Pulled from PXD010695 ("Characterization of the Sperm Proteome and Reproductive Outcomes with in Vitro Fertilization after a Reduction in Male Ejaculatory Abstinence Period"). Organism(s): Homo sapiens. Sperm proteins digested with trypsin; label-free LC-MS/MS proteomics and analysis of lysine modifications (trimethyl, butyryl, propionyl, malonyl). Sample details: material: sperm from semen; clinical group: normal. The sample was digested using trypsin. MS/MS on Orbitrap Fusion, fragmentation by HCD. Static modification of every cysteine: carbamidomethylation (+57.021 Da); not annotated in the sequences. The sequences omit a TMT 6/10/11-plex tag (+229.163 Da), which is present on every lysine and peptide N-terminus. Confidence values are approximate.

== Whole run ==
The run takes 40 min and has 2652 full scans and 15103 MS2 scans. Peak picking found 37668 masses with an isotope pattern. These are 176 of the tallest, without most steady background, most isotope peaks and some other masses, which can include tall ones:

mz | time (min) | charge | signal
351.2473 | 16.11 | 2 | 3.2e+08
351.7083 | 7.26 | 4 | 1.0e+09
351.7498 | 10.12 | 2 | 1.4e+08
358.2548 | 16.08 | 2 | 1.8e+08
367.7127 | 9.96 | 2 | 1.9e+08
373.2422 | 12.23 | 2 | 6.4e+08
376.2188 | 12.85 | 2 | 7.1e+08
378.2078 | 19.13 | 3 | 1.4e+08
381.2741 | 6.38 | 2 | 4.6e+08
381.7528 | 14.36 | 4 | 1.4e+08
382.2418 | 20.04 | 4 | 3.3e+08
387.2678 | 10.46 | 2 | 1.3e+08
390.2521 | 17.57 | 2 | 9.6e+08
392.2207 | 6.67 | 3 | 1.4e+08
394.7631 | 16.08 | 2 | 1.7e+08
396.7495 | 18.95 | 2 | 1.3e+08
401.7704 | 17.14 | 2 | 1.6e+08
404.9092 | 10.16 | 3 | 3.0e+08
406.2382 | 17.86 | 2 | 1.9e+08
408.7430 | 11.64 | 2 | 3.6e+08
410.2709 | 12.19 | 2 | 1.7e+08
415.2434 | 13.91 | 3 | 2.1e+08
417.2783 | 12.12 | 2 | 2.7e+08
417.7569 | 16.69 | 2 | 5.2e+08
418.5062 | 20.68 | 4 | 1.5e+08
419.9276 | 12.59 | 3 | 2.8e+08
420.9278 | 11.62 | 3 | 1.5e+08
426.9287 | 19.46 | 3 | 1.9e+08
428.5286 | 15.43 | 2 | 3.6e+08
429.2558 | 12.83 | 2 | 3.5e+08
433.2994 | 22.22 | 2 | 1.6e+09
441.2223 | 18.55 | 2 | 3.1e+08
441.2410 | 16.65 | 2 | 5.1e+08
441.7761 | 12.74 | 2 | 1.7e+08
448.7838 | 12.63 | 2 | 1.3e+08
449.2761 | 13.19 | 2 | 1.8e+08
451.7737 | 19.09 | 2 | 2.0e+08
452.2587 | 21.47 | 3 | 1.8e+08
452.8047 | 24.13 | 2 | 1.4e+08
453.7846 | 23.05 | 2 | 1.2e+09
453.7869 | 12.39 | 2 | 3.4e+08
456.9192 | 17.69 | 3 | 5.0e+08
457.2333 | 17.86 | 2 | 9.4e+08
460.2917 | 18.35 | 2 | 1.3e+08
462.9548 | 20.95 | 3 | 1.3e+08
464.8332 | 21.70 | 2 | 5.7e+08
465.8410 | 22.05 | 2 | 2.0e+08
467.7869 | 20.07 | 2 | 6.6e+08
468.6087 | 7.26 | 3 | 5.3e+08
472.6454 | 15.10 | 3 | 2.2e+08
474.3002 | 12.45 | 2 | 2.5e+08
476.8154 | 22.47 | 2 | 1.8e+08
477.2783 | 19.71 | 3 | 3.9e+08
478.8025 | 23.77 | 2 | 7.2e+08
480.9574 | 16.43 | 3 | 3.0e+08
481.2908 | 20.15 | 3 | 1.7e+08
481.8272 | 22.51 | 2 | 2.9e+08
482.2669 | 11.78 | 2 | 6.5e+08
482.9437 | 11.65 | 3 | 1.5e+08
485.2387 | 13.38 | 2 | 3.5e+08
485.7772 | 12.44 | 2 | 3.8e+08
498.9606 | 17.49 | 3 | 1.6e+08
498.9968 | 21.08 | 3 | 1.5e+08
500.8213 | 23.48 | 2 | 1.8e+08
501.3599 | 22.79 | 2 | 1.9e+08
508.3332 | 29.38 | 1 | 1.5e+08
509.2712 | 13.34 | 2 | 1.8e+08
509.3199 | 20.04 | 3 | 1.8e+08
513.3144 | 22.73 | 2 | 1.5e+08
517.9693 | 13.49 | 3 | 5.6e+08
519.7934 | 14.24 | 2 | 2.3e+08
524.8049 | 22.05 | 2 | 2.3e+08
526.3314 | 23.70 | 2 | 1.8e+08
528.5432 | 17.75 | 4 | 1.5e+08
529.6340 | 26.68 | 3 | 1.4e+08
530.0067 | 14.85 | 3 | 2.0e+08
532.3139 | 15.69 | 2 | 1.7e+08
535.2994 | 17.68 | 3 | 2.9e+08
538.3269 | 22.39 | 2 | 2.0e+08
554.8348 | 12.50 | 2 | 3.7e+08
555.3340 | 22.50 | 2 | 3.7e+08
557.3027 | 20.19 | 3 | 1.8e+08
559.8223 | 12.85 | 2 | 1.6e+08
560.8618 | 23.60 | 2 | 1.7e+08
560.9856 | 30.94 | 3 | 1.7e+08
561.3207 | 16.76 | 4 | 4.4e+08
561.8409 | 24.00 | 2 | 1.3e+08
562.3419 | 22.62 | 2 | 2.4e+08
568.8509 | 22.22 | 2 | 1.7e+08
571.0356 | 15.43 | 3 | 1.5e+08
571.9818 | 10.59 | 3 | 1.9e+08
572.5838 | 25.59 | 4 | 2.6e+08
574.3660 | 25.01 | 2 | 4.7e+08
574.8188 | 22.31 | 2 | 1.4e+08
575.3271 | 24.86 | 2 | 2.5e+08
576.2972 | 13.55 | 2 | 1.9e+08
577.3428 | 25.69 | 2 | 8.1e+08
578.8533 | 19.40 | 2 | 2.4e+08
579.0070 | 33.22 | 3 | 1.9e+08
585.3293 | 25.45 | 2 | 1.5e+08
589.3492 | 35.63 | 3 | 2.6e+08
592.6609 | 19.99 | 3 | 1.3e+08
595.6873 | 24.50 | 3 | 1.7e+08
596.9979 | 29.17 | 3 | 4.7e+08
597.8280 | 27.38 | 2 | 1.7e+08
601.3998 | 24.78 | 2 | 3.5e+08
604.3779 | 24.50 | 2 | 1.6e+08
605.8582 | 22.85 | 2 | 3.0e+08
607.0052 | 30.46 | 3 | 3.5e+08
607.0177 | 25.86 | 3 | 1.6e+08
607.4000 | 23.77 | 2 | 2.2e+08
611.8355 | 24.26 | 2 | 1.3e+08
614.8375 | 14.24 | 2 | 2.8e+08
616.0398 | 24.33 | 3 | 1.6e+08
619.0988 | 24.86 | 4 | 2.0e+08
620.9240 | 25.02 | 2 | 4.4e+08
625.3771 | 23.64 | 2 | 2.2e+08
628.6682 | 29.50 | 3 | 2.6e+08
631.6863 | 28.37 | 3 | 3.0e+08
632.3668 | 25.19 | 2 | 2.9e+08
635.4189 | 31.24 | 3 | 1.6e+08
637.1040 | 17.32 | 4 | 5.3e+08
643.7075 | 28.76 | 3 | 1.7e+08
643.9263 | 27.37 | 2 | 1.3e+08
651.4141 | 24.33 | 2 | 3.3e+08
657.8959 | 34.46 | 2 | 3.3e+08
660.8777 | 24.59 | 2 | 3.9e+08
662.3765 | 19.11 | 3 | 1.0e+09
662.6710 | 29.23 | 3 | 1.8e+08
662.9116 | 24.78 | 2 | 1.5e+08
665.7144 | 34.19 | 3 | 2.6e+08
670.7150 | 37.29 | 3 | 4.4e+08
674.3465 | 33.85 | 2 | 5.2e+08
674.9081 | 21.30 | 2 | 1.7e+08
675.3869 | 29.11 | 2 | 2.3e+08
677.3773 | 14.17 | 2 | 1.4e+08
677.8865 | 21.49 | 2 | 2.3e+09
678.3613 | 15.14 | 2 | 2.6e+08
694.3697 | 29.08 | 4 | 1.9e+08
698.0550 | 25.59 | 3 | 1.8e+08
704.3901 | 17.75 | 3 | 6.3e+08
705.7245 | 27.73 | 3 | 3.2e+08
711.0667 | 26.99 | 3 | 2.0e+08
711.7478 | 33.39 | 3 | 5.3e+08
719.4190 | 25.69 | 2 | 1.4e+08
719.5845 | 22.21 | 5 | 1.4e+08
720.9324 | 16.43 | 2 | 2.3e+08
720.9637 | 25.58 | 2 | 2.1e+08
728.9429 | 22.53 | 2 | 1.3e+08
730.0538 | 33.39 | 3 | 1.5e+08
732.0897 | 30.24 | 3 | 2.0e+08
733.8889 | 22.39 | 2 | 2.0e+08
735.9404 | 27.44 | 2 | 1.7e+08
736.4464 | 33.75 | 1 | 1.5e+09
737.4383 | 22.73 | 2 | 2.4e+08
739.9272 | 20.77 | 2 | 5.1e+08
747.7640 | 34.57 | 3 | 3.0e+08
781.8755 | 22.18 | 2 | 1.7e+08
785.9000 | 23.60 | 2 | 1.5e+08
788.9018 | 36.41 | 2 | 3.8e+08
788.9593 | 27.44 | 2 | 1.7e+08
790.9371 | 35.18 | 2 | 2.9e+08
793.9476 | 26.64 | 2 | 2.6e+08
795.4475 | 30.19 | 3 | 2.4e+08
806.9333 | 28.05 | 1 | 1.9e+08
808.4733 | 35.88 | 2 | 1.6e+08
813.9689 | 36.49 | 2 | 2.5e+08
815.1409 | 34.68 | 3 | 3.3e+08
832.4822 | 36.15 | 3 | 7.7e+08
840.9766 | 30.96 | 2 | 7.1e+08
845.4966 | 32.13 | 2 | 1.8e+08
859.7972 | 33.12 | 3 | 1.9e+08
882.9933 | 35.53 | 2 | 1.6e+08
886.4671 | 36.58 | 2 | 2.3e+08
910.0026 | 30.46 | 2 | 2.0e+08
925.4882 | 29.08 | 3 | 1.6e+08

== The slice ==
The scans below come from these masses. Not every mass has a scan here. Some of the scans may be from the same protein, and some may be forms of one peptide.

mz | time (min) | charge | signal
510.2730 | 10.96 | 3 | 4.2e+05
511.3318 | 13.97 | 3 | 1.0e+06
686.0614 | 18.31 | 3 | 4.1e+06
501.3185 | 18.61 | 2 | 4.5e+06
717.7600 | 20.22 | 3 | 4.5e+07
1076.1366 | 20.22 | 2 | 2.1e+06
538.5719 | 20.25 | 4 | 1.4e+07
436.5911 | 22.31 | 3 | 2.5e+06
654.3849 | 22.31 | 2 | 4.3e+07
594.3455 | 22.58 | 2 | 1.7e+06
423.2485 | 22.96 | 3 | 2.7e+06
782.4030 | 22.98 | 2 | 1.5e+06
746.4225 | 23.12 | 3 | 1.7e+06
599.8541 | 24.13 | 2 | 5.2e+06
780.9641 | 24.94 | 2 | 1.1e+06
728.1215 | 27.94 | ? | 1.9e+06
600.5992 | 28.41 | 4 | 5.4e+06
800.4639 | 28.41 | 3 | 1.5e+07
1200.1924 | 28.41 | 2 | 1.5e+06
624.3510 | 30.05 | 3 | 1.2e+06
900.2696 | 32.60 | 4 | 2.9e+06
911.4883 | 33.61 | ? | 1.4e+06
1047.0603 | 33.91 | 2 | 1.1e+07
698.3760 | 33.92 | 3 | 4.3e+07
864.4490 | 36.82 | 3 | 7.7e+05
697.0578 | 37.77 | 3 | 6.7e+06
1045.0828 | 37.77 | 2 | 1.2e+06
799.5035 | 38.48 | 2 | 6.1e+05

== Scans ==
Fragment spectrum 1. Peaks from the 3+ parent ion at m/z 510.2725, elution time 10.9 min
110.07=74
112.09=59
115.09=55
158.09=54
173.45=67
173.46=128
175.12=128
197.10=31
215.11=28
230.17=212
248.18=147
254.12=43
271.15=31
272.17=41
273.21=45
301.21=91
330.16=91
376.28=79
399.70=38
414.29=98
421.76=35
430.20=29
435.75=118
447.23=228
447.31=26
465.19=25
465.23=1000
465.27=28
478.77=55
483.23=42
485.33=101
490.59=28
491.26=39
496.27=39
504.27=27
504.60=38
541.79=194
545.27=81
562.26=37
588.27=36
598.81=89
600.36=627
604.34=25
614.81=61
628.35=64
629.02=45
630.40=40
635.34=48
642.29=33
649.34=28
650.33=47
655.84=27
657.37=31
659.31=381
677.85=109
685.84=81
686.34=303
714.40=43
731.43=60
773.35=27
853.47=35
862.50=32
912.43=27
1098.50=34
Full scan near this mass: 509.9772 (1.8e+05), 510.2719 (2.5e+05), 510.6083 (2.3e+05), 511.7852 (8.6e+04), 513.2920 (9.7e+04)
First choice: ALADGGRPDNTGR
Assignment confidence: 99%
Identified fragments: {"175.12": "y1", "447.23": "y4", "562.26": "y5", "659.31": "y6", "330.16": "y6 2+", "465.23": "y9 2+", "614.81": "y12 2+", "301.21": "b1", "414.29": "b2", "485.33": "b3", "600.36": "b4", "657.37": "b5", "714.40": "b6", "435.75": "b7 2+", "541.79": "b9 2+", "598.81": "b10 2+", "649.34": "b11 2+", "677.85": "b12 2+", "158.09": "y1-NH3", "215.11": "y2-NH3", "430.20": "y4-NH3", "642.29": "y6-NH3", "399.70": "y7-NH3 2+", "912.43": "y9-NH3", "1098.50": "y11-NH3", "853.47": "b7-NH3", "273.21": "a1", "504.27": "parent-H2O 3+", "271.15": "int(GGR)", "483.23": "int(RPDN)", "112.09": "Imm-R-NH3", "230.17": "intact tag", "504.60": "parent-H2O 3+ M+1"}

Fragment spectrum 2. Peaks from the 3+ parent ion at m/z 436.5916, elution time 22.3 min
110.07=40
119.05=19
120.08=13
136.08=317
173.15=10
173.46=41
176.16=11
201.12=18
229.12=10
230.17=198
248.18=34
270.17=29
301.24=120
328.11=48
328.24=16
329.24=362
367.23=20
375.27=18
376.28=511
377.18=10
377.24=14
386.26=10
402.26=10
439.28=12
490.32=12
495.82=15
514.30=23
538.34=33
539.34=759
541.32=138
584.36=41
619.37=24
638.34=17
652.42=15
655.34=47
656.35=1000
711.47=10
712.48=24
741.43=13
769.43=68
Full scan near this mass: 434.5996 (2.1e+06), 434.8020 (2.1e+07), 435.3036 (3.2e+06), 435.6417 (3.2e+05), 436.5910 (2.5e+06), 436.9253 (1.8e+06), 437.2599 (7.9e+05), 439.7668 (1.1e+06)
First choice: VPDDIYK
Assignment confidence: 99%
Identified fragments: {"376.28": "y1", "539.34": "y2", "270.17": "y2 2+", "652.42": "y3", "329.24": "b1", "541.32": "b3", "656.35": "b4", "769.43": "b5", "638.34": "b4-H2O", "301.24": "a1", "741.43": "a5", "201.12": "int(DI-CO)", "229.12": "int(DI)", "328.11": "int(PDD)", "136.08": "Imm-Y", "230.17": "intact tag"}

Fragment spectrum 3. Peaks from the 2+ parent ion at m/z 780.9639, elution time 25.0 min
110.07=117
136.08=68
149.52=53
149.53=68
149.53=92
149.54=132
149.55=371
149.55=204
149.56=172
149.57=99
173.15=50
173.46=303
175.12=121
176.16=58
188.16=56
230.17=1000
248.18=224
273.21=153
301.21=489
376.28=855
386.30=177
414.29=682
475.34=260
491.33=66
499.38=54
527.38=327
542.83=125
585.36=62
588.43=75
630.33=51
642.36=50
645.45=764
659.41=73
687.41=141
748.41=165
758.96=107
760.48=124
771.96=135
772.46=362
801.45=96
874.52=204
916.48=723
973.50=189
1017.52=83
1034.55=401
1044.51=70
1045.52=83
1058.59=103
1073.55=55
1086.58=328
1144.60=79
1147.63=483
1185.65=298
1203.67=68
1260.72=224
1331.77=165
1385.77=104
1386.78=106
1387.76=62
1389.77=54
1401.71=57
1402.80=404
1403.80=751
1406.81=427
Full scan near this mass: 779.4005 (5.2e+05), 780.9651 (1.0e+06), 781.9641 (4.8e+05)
First choice: AILCNDGLVK
Assignment confidence: 99%
Identified fragments: {"376.28": "y1", "475.34": "y2", "588.43": "y3", "645.45": "y4", "760.48": "y5", "874.52": "y6", "1034.55": "y7", "1147.63": "y8", "1260.72": "y9", "301.21": "b1", "414.29": "b2", "527.38": "b3", "687.41": "b4", "801.45": "b5", "916.48": "b6", "973.50": "b7", "1086.58": "b8", "1185.65": "b9", "1017.52": "y7-NH3", "273.21": "a1", "386.30": "a2", "499.38": "a3", "659.41": "a4", "1058.59": "a8", "771.96": "parent-H2O 2+", "230.17": "intact tag"}

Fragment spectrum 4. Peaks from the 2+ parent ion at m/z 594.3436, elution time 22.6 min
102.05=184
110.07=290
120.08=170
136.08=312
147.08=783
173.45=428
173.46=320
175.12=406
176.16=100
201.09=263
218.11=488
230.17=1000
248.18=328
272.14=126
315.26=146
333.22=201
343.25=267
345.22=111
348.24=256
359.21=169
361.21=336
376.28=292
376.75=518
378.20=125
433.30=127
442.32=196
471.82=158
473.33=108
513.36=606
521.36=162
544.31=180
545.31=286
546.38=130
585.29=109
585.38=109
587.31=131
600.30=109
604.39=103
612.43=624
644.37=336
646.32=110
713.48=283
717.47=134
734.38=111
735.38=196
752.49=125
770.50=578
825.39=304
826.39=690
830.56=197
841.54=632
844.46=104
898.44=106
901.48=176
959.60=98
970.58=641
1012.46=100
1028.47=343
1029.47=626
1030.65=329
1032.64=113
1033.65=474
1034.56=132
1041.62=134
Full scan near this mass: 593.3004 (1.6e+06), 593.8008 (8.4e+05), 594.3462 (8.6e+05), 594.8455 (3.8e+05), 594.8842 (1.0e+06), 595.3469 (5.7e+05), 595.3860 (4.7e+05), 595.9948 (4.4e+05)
First choice: IVAVTGAEAQ
Assignment confidence: 99%
Identified fragments: {"147.08": "y1", "218.11": "y2", "343.25": "b1", "442.32": "b2", "513.36": "b3", "612.43": "b4", "713.48": "b5", "770.50": "b6", "841.54": "b7", "970.58": "b8", "1041.62": "b9", "201.09": "y2-NH3", "752.49": "b6-H2O", "315.26": "a1", "102.05": "Imm-E", "230.17": "intact tag"}

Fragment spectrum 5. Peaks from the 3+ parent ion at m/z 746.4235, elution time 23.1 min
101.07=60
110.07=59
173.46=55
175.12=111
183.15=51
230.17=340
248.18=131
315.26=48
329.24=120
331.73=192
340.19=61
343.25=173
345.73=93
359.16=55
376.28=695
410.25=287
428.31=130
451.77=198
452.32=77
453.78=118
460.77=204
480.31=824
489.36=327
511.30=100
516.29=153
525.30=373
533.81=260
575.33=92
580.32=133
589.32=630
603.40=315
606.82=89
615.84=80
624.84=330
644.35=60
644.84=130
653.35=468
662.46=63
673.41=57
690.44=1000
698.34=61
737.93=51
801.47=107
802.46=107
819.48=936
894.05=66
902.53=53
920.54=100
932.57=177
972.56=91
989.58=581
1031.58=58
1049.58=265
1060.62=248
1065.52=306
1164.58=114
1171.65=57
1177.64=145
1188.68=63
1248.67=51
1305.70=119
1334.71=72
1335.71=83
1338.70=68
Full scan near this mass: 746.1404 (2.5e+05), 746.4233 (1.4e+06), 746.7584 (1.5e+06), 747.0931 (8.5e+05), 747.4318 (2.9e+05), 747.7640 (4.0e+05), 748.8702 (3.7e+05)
First choice: IHPLETEQAGLESNLK
Assignment confidence: 99%
Identified fragments: {"376.28": "y1", "489.36": "y2", "603.40": "y3", "932.57": "y6", "989.58": "y7", "1060.62": "y8", "1188.68": "y9", "343.25": "b1", "480.31": "b2", "345.73": "b4 2+", "410.25": "b5 2+", "920.54": "b6", "460.77": "b6 2+", "1049.58": "b7", "525.30": "b7 2+", "1177.64": "b8", "589.32": "b8 2+", "1248.67": "b9", "624.84": "b9 2+", "1305.70": "b10", "653.35": "b10 2+", "673.41": "y4-NH3", "972.56": "y7-NH3", "1171.65": "y9-NH3", "902.53": "b6-H2O", "451.77": "b6-H2O 2+", "1031.58": "b7-H2O", "516.29": "b7-H2O 2+", "580.32": "b8-H2O 2+", "615.84": "b9-H2O 2+", "644.35": "b10-H2O 2+", "644.84": "b10-NH3 2+", "315.26": "a1", "452.32": "a2", "340.19": "int(PLE)", "359.16": "int(TEQ)", "698.34": "int(PLETEQ)", "101.07": "Imm-Q", "110.07": "Imm-H", "230.17": "intact tag"}

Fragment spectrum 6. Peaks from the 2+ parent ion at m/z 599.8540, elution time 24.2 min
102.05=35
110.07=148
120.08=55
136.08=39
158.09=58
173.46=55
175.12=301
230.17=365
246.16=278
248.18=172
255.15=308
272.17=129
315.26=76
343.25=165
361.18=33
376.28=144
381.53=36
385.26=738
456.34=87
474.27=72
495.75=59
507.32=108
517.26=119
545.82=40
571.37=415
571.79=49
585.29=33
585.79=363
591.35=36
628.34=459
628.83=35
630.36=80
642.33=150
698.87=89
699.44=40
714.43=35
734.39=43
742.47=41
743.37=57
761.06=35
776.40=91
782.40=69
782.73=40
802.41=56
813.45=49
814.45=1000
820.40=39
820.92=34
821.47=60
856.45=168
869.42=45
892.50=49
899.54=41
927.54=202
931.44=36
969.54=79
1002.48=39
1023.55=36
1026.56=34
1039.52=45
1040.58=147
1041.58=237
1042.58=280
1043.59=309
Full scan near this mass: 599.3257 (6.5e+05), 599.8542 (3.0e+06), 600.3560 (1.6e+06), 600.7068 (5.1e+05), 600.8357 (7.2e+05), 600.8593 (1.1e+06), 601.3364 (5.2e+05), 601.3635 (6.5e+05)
First choice: LLDQDLPR
Assignment confidence: 99%
Identified fragments: {"175.12": "y1", "272.17": "y2", "385.26": "y3", "628.34": "y5", "743.37": "y6", "856.45": "y7", "343.25": "b1", "456.34": "b2", "571.37": "b3", "814.45": "b5", "927.54": "b6", "158.09": "y1-NH3", "255.15": "y2-NH3", "315.26": "a1", "899.54": "a6", "230.17": "intact tag"}

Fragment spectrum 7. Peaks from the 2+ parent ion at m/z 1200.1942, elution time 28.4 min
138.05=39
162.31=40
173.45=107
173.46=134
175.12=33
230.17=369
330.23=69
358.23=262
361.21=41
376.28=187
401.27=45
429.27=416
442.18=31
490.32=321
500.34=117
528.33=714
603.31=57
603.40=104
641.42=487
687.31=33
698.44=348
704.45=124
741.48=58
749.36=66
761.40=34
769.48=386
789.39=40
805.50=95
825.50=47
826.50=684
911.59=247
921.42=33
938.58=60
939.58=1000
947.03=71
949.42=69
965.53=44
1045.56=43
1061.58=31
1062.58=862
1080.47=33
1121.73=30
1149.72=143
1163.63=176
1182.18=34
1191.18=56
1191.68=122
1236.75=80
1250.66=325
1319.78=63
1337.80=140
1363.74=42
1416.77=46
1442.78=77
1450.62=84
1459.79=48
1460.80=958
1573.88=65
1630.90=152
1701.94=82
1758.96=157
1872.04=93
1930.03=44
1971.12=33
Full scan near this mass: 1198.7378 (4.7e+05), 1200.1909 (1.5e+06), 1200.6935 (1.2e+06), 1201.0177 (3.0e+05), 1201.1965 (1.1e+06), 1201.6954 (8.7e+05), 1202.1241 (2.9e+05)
First choice: QAVLGAGLPISTPCTTINK
Assignment confidence: 99%
Identified fragments: {"376.28": "y1", "490.32": "y2", "603.40": "y3", "704.45": "y4", "805.50": "y5", "965.53": "y6", "1062.58": "y7", "1163.63": "y8", "1250.66": "y9", "1363.74": "y10", "1460.80": "y11", "1573.88": "y12", "1630.90": "y13", "1701.94": "y14", "1758.96": "y15", "1872.04": "y16", "1971.12": "y17", "358.23": "b1", "429.27": "b2", "528.33": "b3", "641.42": "b4", "698.44": "b5", "769.48": "b6", "826.50": "b7", "939.58": "b8", "1149.72": "b10", "1236.75": "b11", "1337.80": "b12", "1045.56": "y7-NH3", "1442.78": "y11-H2O", "1319.78": "b12-H2O", "330.23": "a1", "401.27": "a2", "500.34": "a3", "741.48": "a6", "911.59": "a8", "1121.73": "a10", "1191.18": "parent-H2O 2+", "1191.68": "parent-NH3 2+", "687.31": "int(PCTTIN)", "230.17": "intact tag"}

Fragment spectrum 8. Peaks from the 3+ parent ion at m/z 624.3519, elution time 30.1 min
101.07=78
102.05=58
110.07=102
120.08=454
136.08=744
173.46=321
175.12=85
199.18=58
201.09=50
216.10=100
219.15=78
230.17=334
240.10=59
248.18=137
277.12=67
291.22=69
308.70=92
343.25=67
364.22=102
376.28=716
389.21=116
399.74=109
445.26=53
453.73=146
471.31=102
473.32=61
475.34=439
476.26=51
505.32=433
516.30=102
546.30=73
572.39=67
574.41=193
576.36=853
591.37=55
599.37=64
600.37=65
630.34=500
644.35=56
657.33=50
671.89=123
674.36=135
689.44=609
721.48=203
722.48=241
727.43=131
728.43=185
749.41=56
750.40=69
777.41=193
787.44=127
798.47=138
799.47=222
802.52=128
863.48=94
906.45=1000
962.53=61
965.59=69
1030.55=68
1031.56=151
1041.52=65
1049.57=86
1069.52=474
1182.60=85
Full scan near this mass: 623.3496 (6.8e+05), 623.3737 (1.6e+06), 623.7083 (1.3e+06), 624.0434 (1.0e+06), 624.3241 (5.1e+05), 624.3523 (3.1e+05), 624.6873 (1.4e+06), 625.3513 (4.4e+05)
First choice: no peptide assigned
Seems to contain ions of: LQQQAYSVFVVK (3+, m/z 623.37): y1 376.28, b2 471.31, y2 475.34, y3 574.41, b3 599.37, y4 721.48, b4 727.43, b5 798.47

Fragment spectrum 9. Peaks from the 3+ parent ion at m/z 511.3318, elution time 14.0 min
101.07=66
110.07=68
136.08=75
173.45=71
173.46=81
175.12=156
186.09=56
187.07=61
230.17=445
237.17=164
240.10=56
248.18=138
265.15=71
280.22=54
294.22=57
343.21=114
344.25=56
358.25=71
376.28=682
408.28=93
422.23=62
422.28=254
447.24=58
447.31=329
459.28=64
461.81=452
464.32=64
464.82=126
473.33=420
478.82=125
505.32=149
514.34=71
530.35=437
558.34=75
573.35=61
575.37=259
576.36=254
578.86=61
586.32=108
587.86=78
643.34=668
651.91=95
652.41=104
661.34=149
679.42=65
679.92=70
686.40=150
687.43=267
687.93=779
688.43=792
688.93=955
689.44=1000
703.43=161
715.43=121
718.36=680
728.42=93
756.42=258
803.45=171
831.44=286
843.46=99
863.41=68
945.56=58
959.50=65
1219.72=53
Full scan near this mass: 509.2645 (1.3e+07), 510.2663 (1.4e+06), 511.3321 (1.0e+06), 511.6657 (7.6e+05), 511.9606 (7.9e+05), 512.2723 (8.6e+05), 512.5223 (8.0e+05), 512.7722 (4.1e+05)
First choice: KQQIAEK
Assignment confidence: 99%
Identified fragments: {"376.28": "y1", "505.32": "y2", "576.36": "y3", "689.44": "y4", "945.56": "y6", "294.22": "b1 2+", "358.25": "b2 2+", "422.28": "b3 2+", "478.82": "b4 2+", "514.34": "b5 2+", "578.86": "b6 2+", "558.34": "y3-H2O", "101.07": "Imm-Q", "230.17": "intact tag"}

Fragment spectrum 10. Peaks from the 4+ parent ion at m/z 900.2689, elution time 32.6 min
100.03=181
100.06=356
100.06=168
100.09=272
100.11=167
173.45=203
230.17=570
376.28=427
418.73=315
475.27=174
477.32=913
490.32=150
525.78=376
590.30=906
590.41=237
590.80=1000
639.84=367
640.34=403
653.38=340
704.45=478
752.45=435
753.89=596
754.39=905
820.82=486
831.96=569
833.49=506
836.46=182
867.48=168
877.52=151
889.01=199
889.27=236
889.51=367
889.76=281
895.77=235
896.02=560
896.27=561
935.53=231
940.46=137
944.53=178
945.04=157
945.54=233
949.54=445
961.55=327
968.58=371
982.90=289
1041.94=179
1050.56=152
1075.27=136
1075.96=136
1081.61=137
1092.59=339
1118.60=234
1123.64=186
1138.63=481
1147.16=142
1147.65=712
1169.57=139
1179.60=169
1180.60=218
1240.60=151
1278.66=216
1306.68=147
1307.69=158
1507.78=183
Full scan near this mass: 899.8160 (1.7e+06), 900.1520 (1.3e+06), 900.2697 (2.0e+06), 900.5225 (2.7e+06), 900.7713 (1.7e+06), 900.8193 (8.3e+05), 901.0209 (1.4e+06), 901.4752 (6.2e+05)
First choice: GSTPYGGVKLEDLIVKDGLTDVYNK
Assignment confidence: 99%
Identified fragments: {"376.28": "y1", "490.32": "y2", "653.38": "y3", "752.45": "y4", "867.48": "y5", "1081.61": "y7", "1138.63": "y8", "968.58": "y13 2+", "1147.16": "y16 2+", "1041.94": "y22 3+", "475.27": "b3", "831.96": "b12 2+", "945.04": "b14 2+", "820.82": "b17 3+", "877.52": "b19 3+", "949.54": "b21 3+", "895.77": "parent-H2O 4+", "896.02": "parent-NH3 4+", "230.17": "intact tag", "896.27": "parent-NH3 4+ M+1", "945.54": "b14 2+ M+1"}

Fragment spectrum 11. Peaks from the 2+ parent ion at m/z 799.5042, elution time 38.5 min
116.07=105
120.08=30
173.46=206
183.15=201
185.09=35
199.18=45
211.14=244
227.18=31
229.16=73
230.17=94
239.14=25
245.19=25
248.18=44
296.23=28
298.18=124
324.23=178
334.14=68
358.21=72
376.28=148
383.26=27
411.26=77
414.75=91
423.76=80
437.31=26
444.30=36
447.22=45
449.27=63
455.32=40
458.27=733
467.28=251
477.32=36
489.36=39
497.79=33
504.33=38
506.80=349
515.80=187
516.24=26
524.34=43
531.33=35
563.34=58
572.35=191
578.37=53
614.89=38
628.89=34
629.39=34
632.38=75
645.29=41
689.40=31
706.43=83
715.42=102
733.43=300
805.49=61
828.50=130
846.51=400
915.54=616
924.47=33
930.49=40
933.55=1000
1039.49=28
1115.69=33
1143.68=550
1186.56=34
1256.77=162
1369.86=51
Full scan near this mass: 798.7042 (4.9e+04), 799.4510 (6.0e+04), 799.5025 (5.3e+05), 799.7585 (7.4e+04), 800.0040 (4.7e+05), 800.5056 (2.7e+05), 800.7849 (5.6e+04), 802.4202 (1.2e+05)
First choice: TISTTISPLLLIP
Assignment confidence: 99%
Identified fragments: {"116.07": "y1", "229.16": "y2", "455.32": "y4", "444.30": "b2", "531.33": "b3", "632.38": "b4", "733.43": "b5", "846.51": "b6", "933.55": "b7", "1143.68": "b9", "1256.77": "b10", "1369.86": "b11", "211.14": "y2-H2O", "324.23": "y3-H2O", "437.31": "y4-H2O", "715.42": "b5-H2O", "828.50": "b6-H2O", "915.54": "b7-H2O", "1115.69": "a9", "185.09": "int(SP)", "199.18": "int(LL-CO)", "227.18": "int(LL)", "298.18": "int(ISP)", "411.26": "int(ISPL)", "230.17": "intact tag"}

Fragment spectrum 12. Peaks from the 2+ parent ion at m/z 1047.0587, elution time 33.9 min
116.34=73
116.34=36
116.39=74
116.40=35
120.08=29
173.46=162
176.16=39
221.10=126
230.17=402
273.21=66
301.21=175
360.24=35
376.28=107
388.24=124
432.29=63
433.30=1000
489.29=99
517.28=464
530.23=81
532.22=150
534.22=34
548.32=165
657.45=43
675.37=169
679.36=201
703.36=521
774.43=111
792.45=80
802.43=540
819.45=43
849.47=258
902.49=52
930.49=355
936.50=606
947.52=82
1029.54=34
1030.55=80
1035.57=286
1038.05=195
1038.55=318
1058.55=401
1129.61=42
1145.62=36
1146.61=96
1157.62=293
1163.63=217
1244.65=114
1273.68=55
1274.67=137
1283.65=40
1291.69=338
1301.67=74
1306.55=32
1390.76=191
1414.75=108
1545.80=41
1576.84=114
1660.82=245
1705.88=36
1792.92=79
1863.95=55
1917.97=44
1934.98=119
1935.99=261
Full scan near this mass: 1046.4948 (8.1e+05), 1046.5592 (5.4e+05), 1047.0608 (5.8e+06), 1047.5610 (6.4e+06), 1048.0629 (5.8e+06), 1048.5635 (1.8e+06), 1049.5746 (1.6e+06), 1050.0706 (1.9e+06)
First choice: ASEWVQQVSGLMDGK
Assignment confidence: 99%
Identified fragments: {"376.28": "y1", "433.30": "y2", "548.32": "y3", "679.36": "y4", "792.45": "y5", "849.47": "y6", "936.50": "y7", "1035.57": "y8", "1163.63": "y9", "1291.69": "y10", "1390.76": "y11", "1576.84": "y12", "1705.88": "y13", "1792.92": "y14", "301.21": "b1", "388.24": "b2", "517.28": "b3", "703.36": "b4", "802.43": "b5", "930.49": "b6", "1058.55": "b7", "1157.62": "b8", "1244.65": "b9", "1301.67": "b10", "1414.75": "b11", "1545.80": "b12", "1660.82": "b13", "774.43": "y5-H2O", "1145.62": "y9-H2O", "1146.61": "y9-NH3", "1273.68": "y10-H2O", "1274.67": "y10-NH3", "1283.65": "b10-H2O", "273.21": "a1", "360.24": "a2", "489.29": "a3", "675.37": "a4", "902.49": "a6", "1030.55": "a7", "1129.61": "a8", "1038.05": "parent-H2O 2+", "1038.55": "parent-NH3 2+", "230.17": "intact tag"}

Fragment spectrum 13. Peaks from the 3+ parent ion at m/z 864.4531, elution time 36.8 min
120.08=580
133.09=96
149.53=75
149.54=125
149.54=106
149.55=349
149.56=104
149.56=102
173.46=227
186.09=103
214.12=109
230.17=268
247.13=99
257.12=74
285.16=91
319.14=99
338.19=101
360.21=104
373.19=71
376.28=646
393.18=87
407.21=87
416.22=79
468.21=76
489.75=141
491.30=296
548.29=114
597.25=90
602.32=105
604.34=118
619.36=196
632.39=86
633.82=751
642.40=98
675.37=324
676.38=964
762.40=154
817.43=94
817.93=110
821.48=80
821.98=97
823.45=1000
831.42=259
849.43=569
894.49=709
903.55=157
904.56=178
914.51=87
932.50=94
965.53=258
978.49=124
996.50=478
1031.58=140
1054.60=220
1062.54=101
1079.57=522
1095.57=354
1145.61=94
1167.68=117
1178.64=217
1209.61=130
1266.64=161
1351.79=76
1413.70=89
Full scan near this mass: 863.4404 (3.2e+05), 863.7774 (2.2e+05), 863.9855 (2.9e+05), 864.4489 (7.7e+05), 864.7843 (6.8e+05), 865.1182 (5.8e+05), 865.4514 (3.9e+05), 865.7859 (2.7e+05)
First choice: M[Oxidation]NLASSFVNGFVNAAFGQDK
Assignment confidence: 99%
Identified fragments: {"376.28": "y1", "491.30": "y2", "619.36": "y3", "676.38": "y4", "823.45": "y5", "894.49": "y6", "965.53": "y7", "1079.57": "y8", "1178.64": "y9", "604.34": "b3", "675.37": "b4", "762.40": "b5", "849.43": "b6", "996.50": "b7", "1095.57": "b8", "1209.61": "b9", "1266.64": "b10", "1413.70": "b11", "1062.54": "y8-NH3", "831.42": "b6-H2O", "932.50": "b7-CH4SO", "978.49": "b7-H2O", "1031.58": "b8-CH4SO", "1145.61": "b9-CH4SO", "186.09": "int(NA)", "214.12": "int(VN)", "257.12": "int(NAA)", "285.16": "int(VNA)", "319.14": "int(NGF)", "393.18": "int(ASSF)", "120.08": "Imm-F", "230.17": "intact tag"}

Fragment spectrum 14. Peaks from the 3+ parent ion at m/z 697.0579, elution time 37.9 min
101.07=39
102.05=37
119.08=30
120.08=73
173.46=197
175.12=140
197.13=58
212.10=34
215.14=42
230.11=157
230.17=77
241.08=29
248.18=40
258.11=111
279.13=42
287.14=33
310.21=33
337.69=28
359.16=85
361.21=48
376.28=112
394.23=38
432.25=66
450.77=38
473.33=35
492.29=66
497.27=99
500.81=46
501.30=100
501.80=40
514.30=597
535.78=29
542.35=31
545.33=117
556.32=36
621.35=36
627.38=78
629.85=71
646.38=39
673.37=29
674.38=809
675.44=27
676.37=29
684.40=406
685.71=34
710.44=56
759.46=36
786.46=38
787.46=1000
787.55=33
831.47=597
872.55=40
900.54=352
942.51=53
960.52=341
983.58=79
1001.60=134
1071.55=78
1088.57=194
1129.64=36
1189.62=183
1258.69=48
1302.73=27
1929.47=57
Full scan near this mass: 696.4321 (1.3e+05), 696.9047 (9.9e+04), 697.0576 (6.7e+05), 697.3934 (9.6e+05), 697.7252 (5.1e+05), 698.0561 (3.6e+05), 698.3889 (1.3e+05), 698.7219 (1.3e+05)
First choice: MALELLTQEFGIPIER
Assignment confidence: 99%
Identified fragments: {"175.12": "y1", "514.30": "y4", "627.38": "y5", "684.40": "y6", "831.47": "y7", "960.52": "y8", "1088.57": "y9", "1189.62": "y10", "361.21": "b1", "432.25": "b2", "545.33": "b3", "674.38": "b4", "787.46": "b5", "900.54": "b6", "1001.60": "b7", "1258.69": "b9", "287.14": "y2-NH3", "497.27": "y4-NH3", "942.51": "y8-H2O", "1071.55": "y9-NH3", "535.78": "y9-H2O 2+", "983.58": "b7-H2O", "646.38": "a4", "759.46": "a5", "872.55": "a6", "197.13": "int(LT-H2O)", "212.10": "int(TQ-H2O)", "215.14": "int(LT)", "230.11": "int(TQ)", "258.11": "int(QE)", "359.16": "int(TQE)", "101.07": "Imm-Q", "102.05": "Imm-E", "120.08": "Imm-F", "230.17": "intact tag"}

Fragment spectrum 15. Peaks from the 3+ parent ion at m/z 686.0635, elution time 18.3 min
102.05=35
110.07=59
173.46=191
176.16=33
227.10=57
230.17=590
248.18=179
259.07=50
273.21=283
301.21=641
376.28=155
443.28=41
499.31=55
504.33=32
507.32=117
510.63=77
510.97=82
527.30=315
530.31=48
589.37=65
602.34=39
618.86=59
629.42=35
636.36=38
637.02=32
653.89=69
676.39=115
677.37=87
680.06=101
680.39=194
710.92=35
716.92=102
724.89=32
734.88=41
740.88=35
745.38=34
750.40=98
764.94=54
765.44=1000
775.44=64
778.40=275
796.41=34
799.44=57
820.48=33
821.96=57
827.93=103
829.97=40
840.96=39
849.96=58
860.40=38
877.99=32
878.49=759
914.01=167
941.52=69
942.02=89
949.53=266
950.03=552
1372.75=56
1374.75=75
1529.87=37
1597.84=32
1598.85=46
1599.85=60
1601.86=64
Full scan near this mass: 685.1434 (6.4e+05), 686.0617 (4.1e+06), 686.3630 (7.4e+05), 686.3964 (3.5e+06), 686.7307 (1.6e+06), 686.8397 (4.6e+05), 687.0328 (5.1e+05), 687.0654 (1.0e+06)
First choice: APEPPVKENEMK
Assignment confidence: 99%
Identified fragments: {"376.28": "y1", "507.32": "y2", "636.36": "y3", "750.40": "y4", "618.86": "y6 2+", "716.92": "y8 2+", "1529.87": "y9", "765.44": "y9 2+", "510.63": "y9 3+", "829.97": "y10 2+", "878.49": "y11 2+", "301.21": "b1", "527.30": "b3", "820.48": "b6", "589.37": "b7 2+", "653.89": "b8 2+", "710.92": "b9 2+", "775.44": "b10 2+", "840.96": "b11 2+", "273.21": "a1", "499.31": "a3", "680.06": "parent-H2O 3+", "680.39": "parent-NH3 3+", "227.10": "int(PE)", "102.05": "Imm-E", "230.17": "intact tag", "510.97": "y9 3+ M+1"}

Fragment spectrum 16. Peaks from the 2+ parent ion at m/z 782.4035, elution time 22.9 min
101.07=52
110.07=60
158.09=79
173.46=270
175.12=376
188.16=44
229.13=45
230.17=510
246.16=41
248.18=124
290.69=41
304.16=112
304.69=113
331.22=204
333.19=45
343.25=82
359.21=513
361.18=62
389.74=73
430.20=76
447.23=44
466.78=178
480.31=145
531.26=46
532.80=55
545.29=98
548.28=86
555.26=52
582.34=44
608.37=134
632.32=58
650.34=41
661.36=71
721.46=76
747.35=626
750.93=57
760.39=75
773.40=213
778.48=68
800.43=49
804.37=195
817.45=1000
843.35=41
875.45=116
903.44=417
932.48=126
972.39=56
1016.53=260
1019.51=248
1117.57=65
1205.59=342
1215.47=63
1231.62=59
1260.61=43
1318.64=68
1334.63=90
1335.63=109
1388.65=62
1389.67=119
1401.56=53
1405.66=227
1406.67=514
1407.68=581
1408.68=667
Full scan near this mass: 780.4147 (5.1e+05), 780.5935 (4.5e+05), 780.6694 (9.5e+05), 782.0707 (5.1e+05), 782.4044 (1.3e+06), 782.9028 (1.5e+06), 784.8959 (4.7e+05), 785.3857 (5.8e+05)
First choice: EWSDGVLTNSAR
Assignment confidence: 99%
Identified fragments: {"175.12": "y1", "246.16": "y2", "333.19": "y3", "447.23": "y4", "548.28": "y5", "661.36": "y6", "817.45": "y8", "932.48": "y9", "1019.51": "y10", "1205.59": "y11", "359.21": "b1", "545.29": "b2", "632.32": "b3", "747.35": "b4", "804.37": "b5", "903.44": "b6", "1016.53": "b7", "1117.57": "b8", "1231.62": "b9", "1318.64": "b10", "158.09": "y1-NH3", "229.13": "y2-NH3", "430.20": "y4-NH3", "531.26": "y5-NH3", "800.43": "y8-NH3", "331.22": "a1", "773.40": "parent-H2O 2+", "230.17": "intact tag"}

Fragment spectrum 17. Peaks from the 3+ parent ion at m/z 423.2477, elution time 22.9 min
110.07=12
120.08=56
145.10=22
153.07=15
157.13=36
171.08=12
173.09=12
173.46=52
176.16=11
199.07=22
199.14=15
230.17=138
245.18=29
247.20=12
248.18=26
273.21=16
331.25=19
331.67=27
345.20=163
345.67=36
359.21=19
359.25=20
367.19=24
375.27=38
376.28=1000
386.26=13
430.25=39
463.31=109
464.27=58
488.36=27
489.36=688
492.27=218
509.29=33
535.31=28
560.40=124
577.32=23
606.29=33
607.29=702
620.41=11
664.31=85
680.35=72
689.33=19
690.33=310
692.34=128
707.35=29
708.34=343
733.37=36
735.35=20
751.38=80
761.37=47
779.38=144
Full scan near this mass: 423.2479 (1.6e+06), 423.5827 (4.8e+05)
First choice: DFDTALK
Assignment confidence: 95%
Identified fragments: {"376.28": "y1", "489.36": "y2", "245.18": "y2 2+", "560.40": "y3", "345.20": "b1", "492.27": "b2", "607.29": "b3", "708.34": "b4", "779.38": "b5", "359.25": "y1-NH3", "690.33": "b4-H2O", "761.37": "b5-H2O", "464.27": "a2", "680.35": "a4", "751.38": "a5", "145.10": "int(TA-CO)", "173.09": "int(TA)", "120.08": "Imm-F", "230.17": "intact tag"}

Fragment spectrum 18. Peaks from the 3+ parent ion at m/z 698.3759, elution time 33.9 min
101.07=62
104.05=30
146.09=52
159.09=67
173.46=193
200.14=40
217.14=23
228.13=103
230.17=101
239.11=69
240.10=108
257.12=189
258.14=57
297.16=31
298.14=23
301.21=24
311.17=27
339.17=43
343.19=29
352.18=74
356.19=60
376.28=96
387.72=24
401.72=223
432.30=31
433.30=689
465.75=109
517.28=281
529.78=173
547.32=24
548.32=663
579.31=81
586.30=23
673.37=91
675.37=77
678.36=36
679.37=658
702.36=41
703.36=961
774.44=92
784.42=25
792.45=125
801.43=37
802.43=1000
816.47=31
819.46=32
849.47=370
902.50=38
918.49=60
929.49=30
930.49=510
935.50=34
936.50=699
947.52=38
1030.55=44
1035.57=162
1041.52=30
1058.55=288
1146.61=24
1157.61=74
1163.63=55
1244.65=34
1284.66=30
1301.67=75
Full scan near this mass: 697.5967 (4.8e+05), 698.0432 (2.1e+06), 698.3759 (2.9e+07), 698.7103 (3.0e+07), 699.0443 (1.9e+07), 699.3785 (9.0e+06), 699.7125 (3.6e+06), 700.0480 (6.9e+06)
The same neutral mass as scan 12, in a different charge state and at about the same time. The peaks in common include that scan's y2, y3, y4, y5, y6, y7, y8 and y9.
First choice: ASEWVQQVSGLMDGK
Assignment confidence: 99%
Identified fragments: {"376.28": "y1", "433.30": "y2", "548.32": "y3", "679.37": "y4", "792.45": "y5", "849.47": "y6", "936.50": "y7", "1035.57": "y8", "1163.63": "y9", "301.21": "b1", "517.28": "b3", "703.36": "b4", "802.43": "b5", "930.49": "b6", "1058.55": "b7", "1157.61": "b8", "1244.65": "b9", "1301.67": "b10", "774.44": "y5-H2O", "387.72": "y5-H2O 2+", "918.49": "y7-H2O", "1146.61": "y9-NH3", "784.42": "b5-H2O", "1041.52": "b7-NH3", "675.37": "a4", "902.50": "a6", "1030.55": "a7", "200.14": "int(VQ-CO)", "228.13": "int(VQ)", "257.12": "int(QQ)", "258.14": "int(SGL)", "356.19": "int(VQQ)", "101.07": "Imm-Q", "104.05": "Imm-M", "159.09": "Imm-W", "230.17": "intact tag"}

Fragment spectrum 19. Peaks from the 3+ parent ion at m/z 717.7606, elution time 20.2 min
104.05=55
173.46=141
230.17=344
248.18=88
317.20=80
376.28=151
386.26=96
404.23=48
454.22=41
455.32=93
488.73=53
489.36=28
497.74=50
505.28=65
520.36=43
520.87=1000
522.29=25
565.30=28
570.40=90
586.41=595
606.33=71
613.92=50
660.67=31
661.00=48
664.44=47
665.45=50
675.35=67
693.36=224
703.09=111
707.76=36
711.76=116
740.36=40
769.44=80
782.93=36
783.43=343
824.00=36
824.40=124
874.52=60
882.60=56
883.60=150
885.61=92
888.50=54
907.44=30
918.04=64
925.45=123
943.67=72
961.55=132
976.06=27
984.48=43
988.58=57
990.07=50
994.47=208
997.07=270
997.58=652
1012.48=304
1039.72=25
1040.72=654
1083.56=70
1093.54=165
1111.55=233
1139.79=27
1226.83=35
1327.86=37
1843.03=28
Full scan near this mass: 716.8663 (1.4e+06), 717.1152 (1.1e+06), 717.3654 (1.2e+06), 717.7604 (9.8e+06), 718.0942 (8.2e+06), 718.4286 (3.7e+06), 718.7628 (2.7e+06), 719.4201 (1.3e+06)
First choice: SSTTSMTSVPKPLK
Assignment confidence: 99%
Identified fragments: {"376.28": "y1", "489.36": "y2", "586.41": "y3", "943.67": "y4", "1040.72": "y5", "520.87": "y5 2+", "1139.79": "y6", "570.40": "y6 2+", "1226.83": "y7", "613.92": "y7 2+", "1327.86": "y8", "664.44": "y8 2+", "824.00": "y11 2+", "874.52": "y12 2+", "918.04": "y13 2+", "317.20": "b1", "404.23": "b2", "505.28": "b3", "606.33": "b4", "693.36": "b5", "824.40": "b6", "925.45": "b7", "1012.48": "b8", "1111.55": "b9", "783.43": "b11 2+", "888.50": "b13 2+", "675.35": "b5-H2O", "907.44": "b7-H2O", "994.47": "b8-H2O", "1093.54": "b9-H2O", "984.48": "a8", "1083.56": "a9", "711.76": "parent-H2O 3+", "455.32": "int(PK)", "665.45": "int(PKPL)", "104.05": "Imm-M", "230.17": "intact tag"}

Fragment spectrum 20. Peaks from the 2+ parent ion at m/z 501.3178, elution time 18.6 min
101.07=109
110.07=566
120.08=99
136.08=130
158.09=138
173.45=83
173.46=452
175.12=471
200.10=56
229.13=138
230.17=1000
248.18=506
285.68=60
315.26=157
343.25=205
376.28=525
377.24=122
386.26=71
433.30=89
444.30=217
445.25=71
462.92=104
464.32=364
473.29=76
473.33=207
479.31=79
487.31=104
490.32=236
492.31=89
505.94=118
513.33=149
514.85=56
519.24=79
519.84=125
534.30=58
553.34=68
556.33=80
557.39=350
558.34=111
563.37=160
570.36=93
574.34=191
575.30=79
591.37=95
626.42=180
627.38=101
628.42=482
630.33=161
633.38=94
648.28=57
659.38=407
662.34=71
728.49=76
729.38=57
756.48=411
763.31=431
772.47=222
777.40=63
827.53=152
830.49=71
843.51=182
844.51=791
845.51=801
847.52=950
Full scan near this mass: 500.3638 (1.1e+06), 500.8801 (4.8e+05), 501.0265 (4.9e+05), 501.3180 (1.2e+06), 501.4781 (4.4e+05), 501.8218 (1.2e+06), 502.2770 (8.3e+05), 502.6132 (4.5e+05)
First choice: LTIAQAR
Assignment confidence: 99%
Identified fragments: {"175.12": "y1", "445.25": "y4", "558.34": "y5", "659.38": "y6", "343.25": "b1", "444.30": "b2", "557.39": "b3", "628.42": "b4", "756.48": "b5", "827.53": "b6", "158.09": "y1-NH3", "229.13": "y2-NH3", "315.26": "a1", "728.49": "a5", "492.31": "parent-H2O 2+", "101.07": "Imm-Q", "230.17": "intact tag"}

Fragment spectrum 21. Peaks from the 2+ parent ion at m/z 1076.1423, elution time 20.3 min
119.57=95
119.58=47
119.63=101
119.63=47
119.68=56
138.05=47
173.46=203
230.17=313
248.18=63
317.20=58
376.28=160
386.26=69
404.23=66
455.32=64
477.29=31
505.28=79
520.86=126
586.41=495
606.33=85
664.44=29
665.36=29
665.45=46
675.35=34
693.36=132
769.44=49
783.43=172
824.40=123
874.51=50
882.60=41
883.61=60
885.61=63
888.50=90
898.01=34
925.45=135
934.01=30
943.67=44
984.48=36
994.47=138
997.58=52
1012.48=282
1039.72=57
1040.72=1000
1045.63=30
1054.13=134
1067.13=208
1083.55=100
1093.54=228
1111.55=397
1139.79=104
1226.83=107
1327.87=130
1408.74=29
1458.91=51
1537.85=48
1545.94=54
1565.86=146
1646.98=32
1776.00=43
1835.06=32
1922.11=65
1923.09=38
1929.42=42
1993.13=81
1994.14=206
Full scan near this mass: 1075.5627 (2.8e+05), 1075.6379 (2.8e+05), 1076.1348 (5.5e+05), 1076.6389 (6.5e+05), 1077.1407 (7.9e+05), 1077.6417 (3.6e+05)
Same neutral mass as scan 19, in a different charge state and at about the same time. Recurring here: that scan's y1, y3, y4, y5, y6, y7, y8 and y8 2+.
First choice: SSTTSMTSVPKPLK
Assignment confidence: 99%
Identified fragments: {"376.28": "y1", "586.41": "y3", "943.67": "y4", "1040.72": "y5", "1139.79": "y6", "1226.83": "y7", "1327.87": "y8", "664.44": "y8 2+", "1458.91": "y9", "1545.94": "y10", "1646.98": "y11", "1835.06": "y13", "317.20": "b1", "404.23": "b2", "505.28": "b3", "606.33": "b4", "693.36": "b5", "824.40": "b6", "925.45": "b7", "1012.48": "b8", "1111.55": "b9", "1565.86": "b11", "783.43": "b11 2+", "1776.00": "b13", "888.50": "b13 2+", "675.35": "b5-H2O", "994.47": "b8-H2O", "1093.54": "b9-H2O", "477.29": "a3", "665.36": "a5", "984.48": "a8", "1083.55": "a9", "1067.13": "parent-H2O 2+", "455.32": "int(PK)", "665.45": "int(PKPL)", "230.17": "intact tag"}

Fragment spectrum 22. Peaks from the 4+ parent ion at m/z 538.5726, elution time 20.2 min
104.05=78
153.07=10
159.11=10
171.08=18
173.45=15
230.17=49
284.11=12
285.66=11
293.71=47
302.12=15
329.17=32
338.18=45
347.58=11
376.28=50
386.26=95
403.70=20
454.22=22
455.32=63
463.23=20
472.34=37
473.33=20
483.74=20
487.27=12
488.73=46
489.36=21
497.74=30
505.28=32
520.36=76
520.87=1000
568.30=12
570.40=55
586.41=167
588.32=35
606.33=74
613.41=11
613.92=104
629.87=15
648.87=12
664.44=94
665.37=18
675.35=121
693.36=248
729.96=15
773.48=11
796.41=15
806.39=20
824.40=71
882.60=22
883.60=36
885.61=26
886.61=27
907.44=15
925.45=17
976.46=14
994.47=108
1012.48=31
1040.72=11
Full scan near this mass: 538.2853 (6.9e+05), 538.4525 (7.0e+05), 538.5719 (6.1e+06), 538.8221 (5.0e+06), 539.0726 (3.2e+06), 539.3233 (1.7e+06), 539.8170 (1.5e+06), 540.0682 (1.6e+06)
The same neutral mass as scan 19, in a different charge state and at about the same time. The peaks in common include scan 19's y1, y2, y3, y5, y5 2+, y6 2+, y7 2+ and y8 2+.
First choice: SSTTSMTSVPKPLK
Assignment confidence: 99%
Identified fragments: {"376.28": "y1", "489.36": "y2", "586.41": "y3", "293.71": "y3 2+", "472.34": "y4 2+", "1040.72": "y5", "520.87": "y5 2+", "347.58": "y5 3+", "570.40": "y6 2+", "613.92": "y7 2+", "664.44": "y8 2+", "729.96": "y9 2+", "773.48": "y10 2+", "505.28": "b3", "606.33": "b4", "693.36": "b5", "824.40": "b6", "925.45": "b7", "1012.48": "b8", "487.27": "b3-H2O", "588.32": "b4-H2O", "675.35": "b5-H2O", "806.39": "b6-H2O", "907.44": "b7-H2O", "994.47": "b8-H2O", "665.37": "a5", "796.41": "a6", "455.32": "int(PK)", "104.05": "Imm-M", "230.17": "intact tag"}

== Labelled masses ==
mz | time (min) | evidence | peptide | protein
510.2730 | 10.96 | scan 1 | ALADGGRPDNTGR | AARS1
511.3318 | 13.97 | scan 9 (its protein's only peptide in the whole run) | KQQIAEK | DNAH12 (rests on one peptide)
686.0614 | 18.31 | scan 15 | APEPPVKENEMK | MROH2B
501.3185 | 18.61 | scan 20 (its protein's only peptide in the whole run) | LTIAQAR | PCYT1B (rests on one peptide)
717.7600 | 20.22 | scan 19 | SSTTSMTSVPKPLK | PSMD2
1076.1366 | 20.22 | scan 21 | SSTTSMTSVPKPLK | PSMD2
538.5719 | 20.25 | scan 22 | SSTTSMTSVPKPLK | PSMD2
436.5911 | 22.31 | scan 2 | VPDDIYK | PSMD2
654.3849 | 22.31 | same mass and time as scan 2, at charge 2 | VPDDIYK | PSMD2
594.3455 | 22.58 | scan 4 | IVAVTGAEAQ | AARS1
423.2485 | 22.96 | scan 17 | DFDTALK | STIP1
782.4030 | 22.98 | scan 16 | EWSDGVLTNSAR | DYNC2H1
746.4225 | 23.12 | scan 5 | IHPLETEQAGLESNLK | DYNC2H1
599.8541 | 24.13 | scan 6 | LLDQDLPR | MROH2B
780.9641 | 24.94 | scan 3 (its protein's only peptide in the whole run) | AILCNDGLVK | PICK1 (rests on one peptide)
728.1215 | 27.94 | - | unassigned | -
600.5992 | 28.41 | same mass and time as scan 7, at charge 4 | QAVLGAGLPISTPCTTINK | ACAT1
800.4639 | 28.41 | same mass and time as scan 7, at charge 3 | QAVLGAGLPISTPCTTINK | ACAT1
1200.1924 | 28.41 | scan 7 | QAVLGAGLPISTPCTTINK | ACAT1
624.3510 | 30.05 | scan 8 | unassigned | -
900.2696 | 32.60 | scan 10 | GSTPYGGVKLEDLIVKDGLTDVYNK | ACAT1
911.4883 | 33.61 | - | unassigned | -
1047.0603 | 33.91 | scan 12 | ASEWVQQVSGLMDGK | AARS1
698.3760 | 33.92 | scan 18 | ASEWVQQVSGLMDGK | AARS1
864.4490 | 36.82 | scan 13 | M[Oxidation]NLASSFVNGFVNAAFGQDK | PSMD2
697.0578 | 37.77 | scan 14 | MALELLTQEFGIPIER | AARS1
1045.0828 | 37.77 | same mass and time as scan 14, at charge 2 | MALELLTQEFGIPIER | AARS1
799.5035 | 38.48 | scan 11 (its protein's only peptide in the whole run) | TISTTISPLLLIP | ALOX5AP (rests on one peptide)

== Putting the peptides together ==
- Scans 1, 4, 12, 14 and 18: 4 peptides of Alanine--tRNA ligase, cytoplasmic (AARS1, P49588). These scans cover residues 117-132, 308-320, 752-761 and 916-930 of its 968 residues.
- Scans 2, 13, 19, 21 and 22: 3 peptides of 26S proteasome non-ATPase regulatory subunit 2 (PSMD2, Q13200). These scans cover residues 84-97, 344-350 and 370-389 of its 908 residues.
- Scans 5 and 16: 2 peptides of Cytoplasmic dynein 2 heavy chain 1 (DYNC2H1, Q8NCM8). These scans cover residues 2028-2039 and 3106-3121 of its 4307 residues.
- Scans 6 and 15: 2 peptides of Maestro heat-like repeat-containing protein family member 2B (MROH2B, Q7Z745). These scans cover residues 287-298 and 1475-1482 of its 1585 residues.
- Scans 7 and 10: 2 peptides of Acetyl-CoA acetyltransferase, mitochondrial (ACAT1, P24752). These scans cover residues 106-124 and 166-190 of its 427 residues.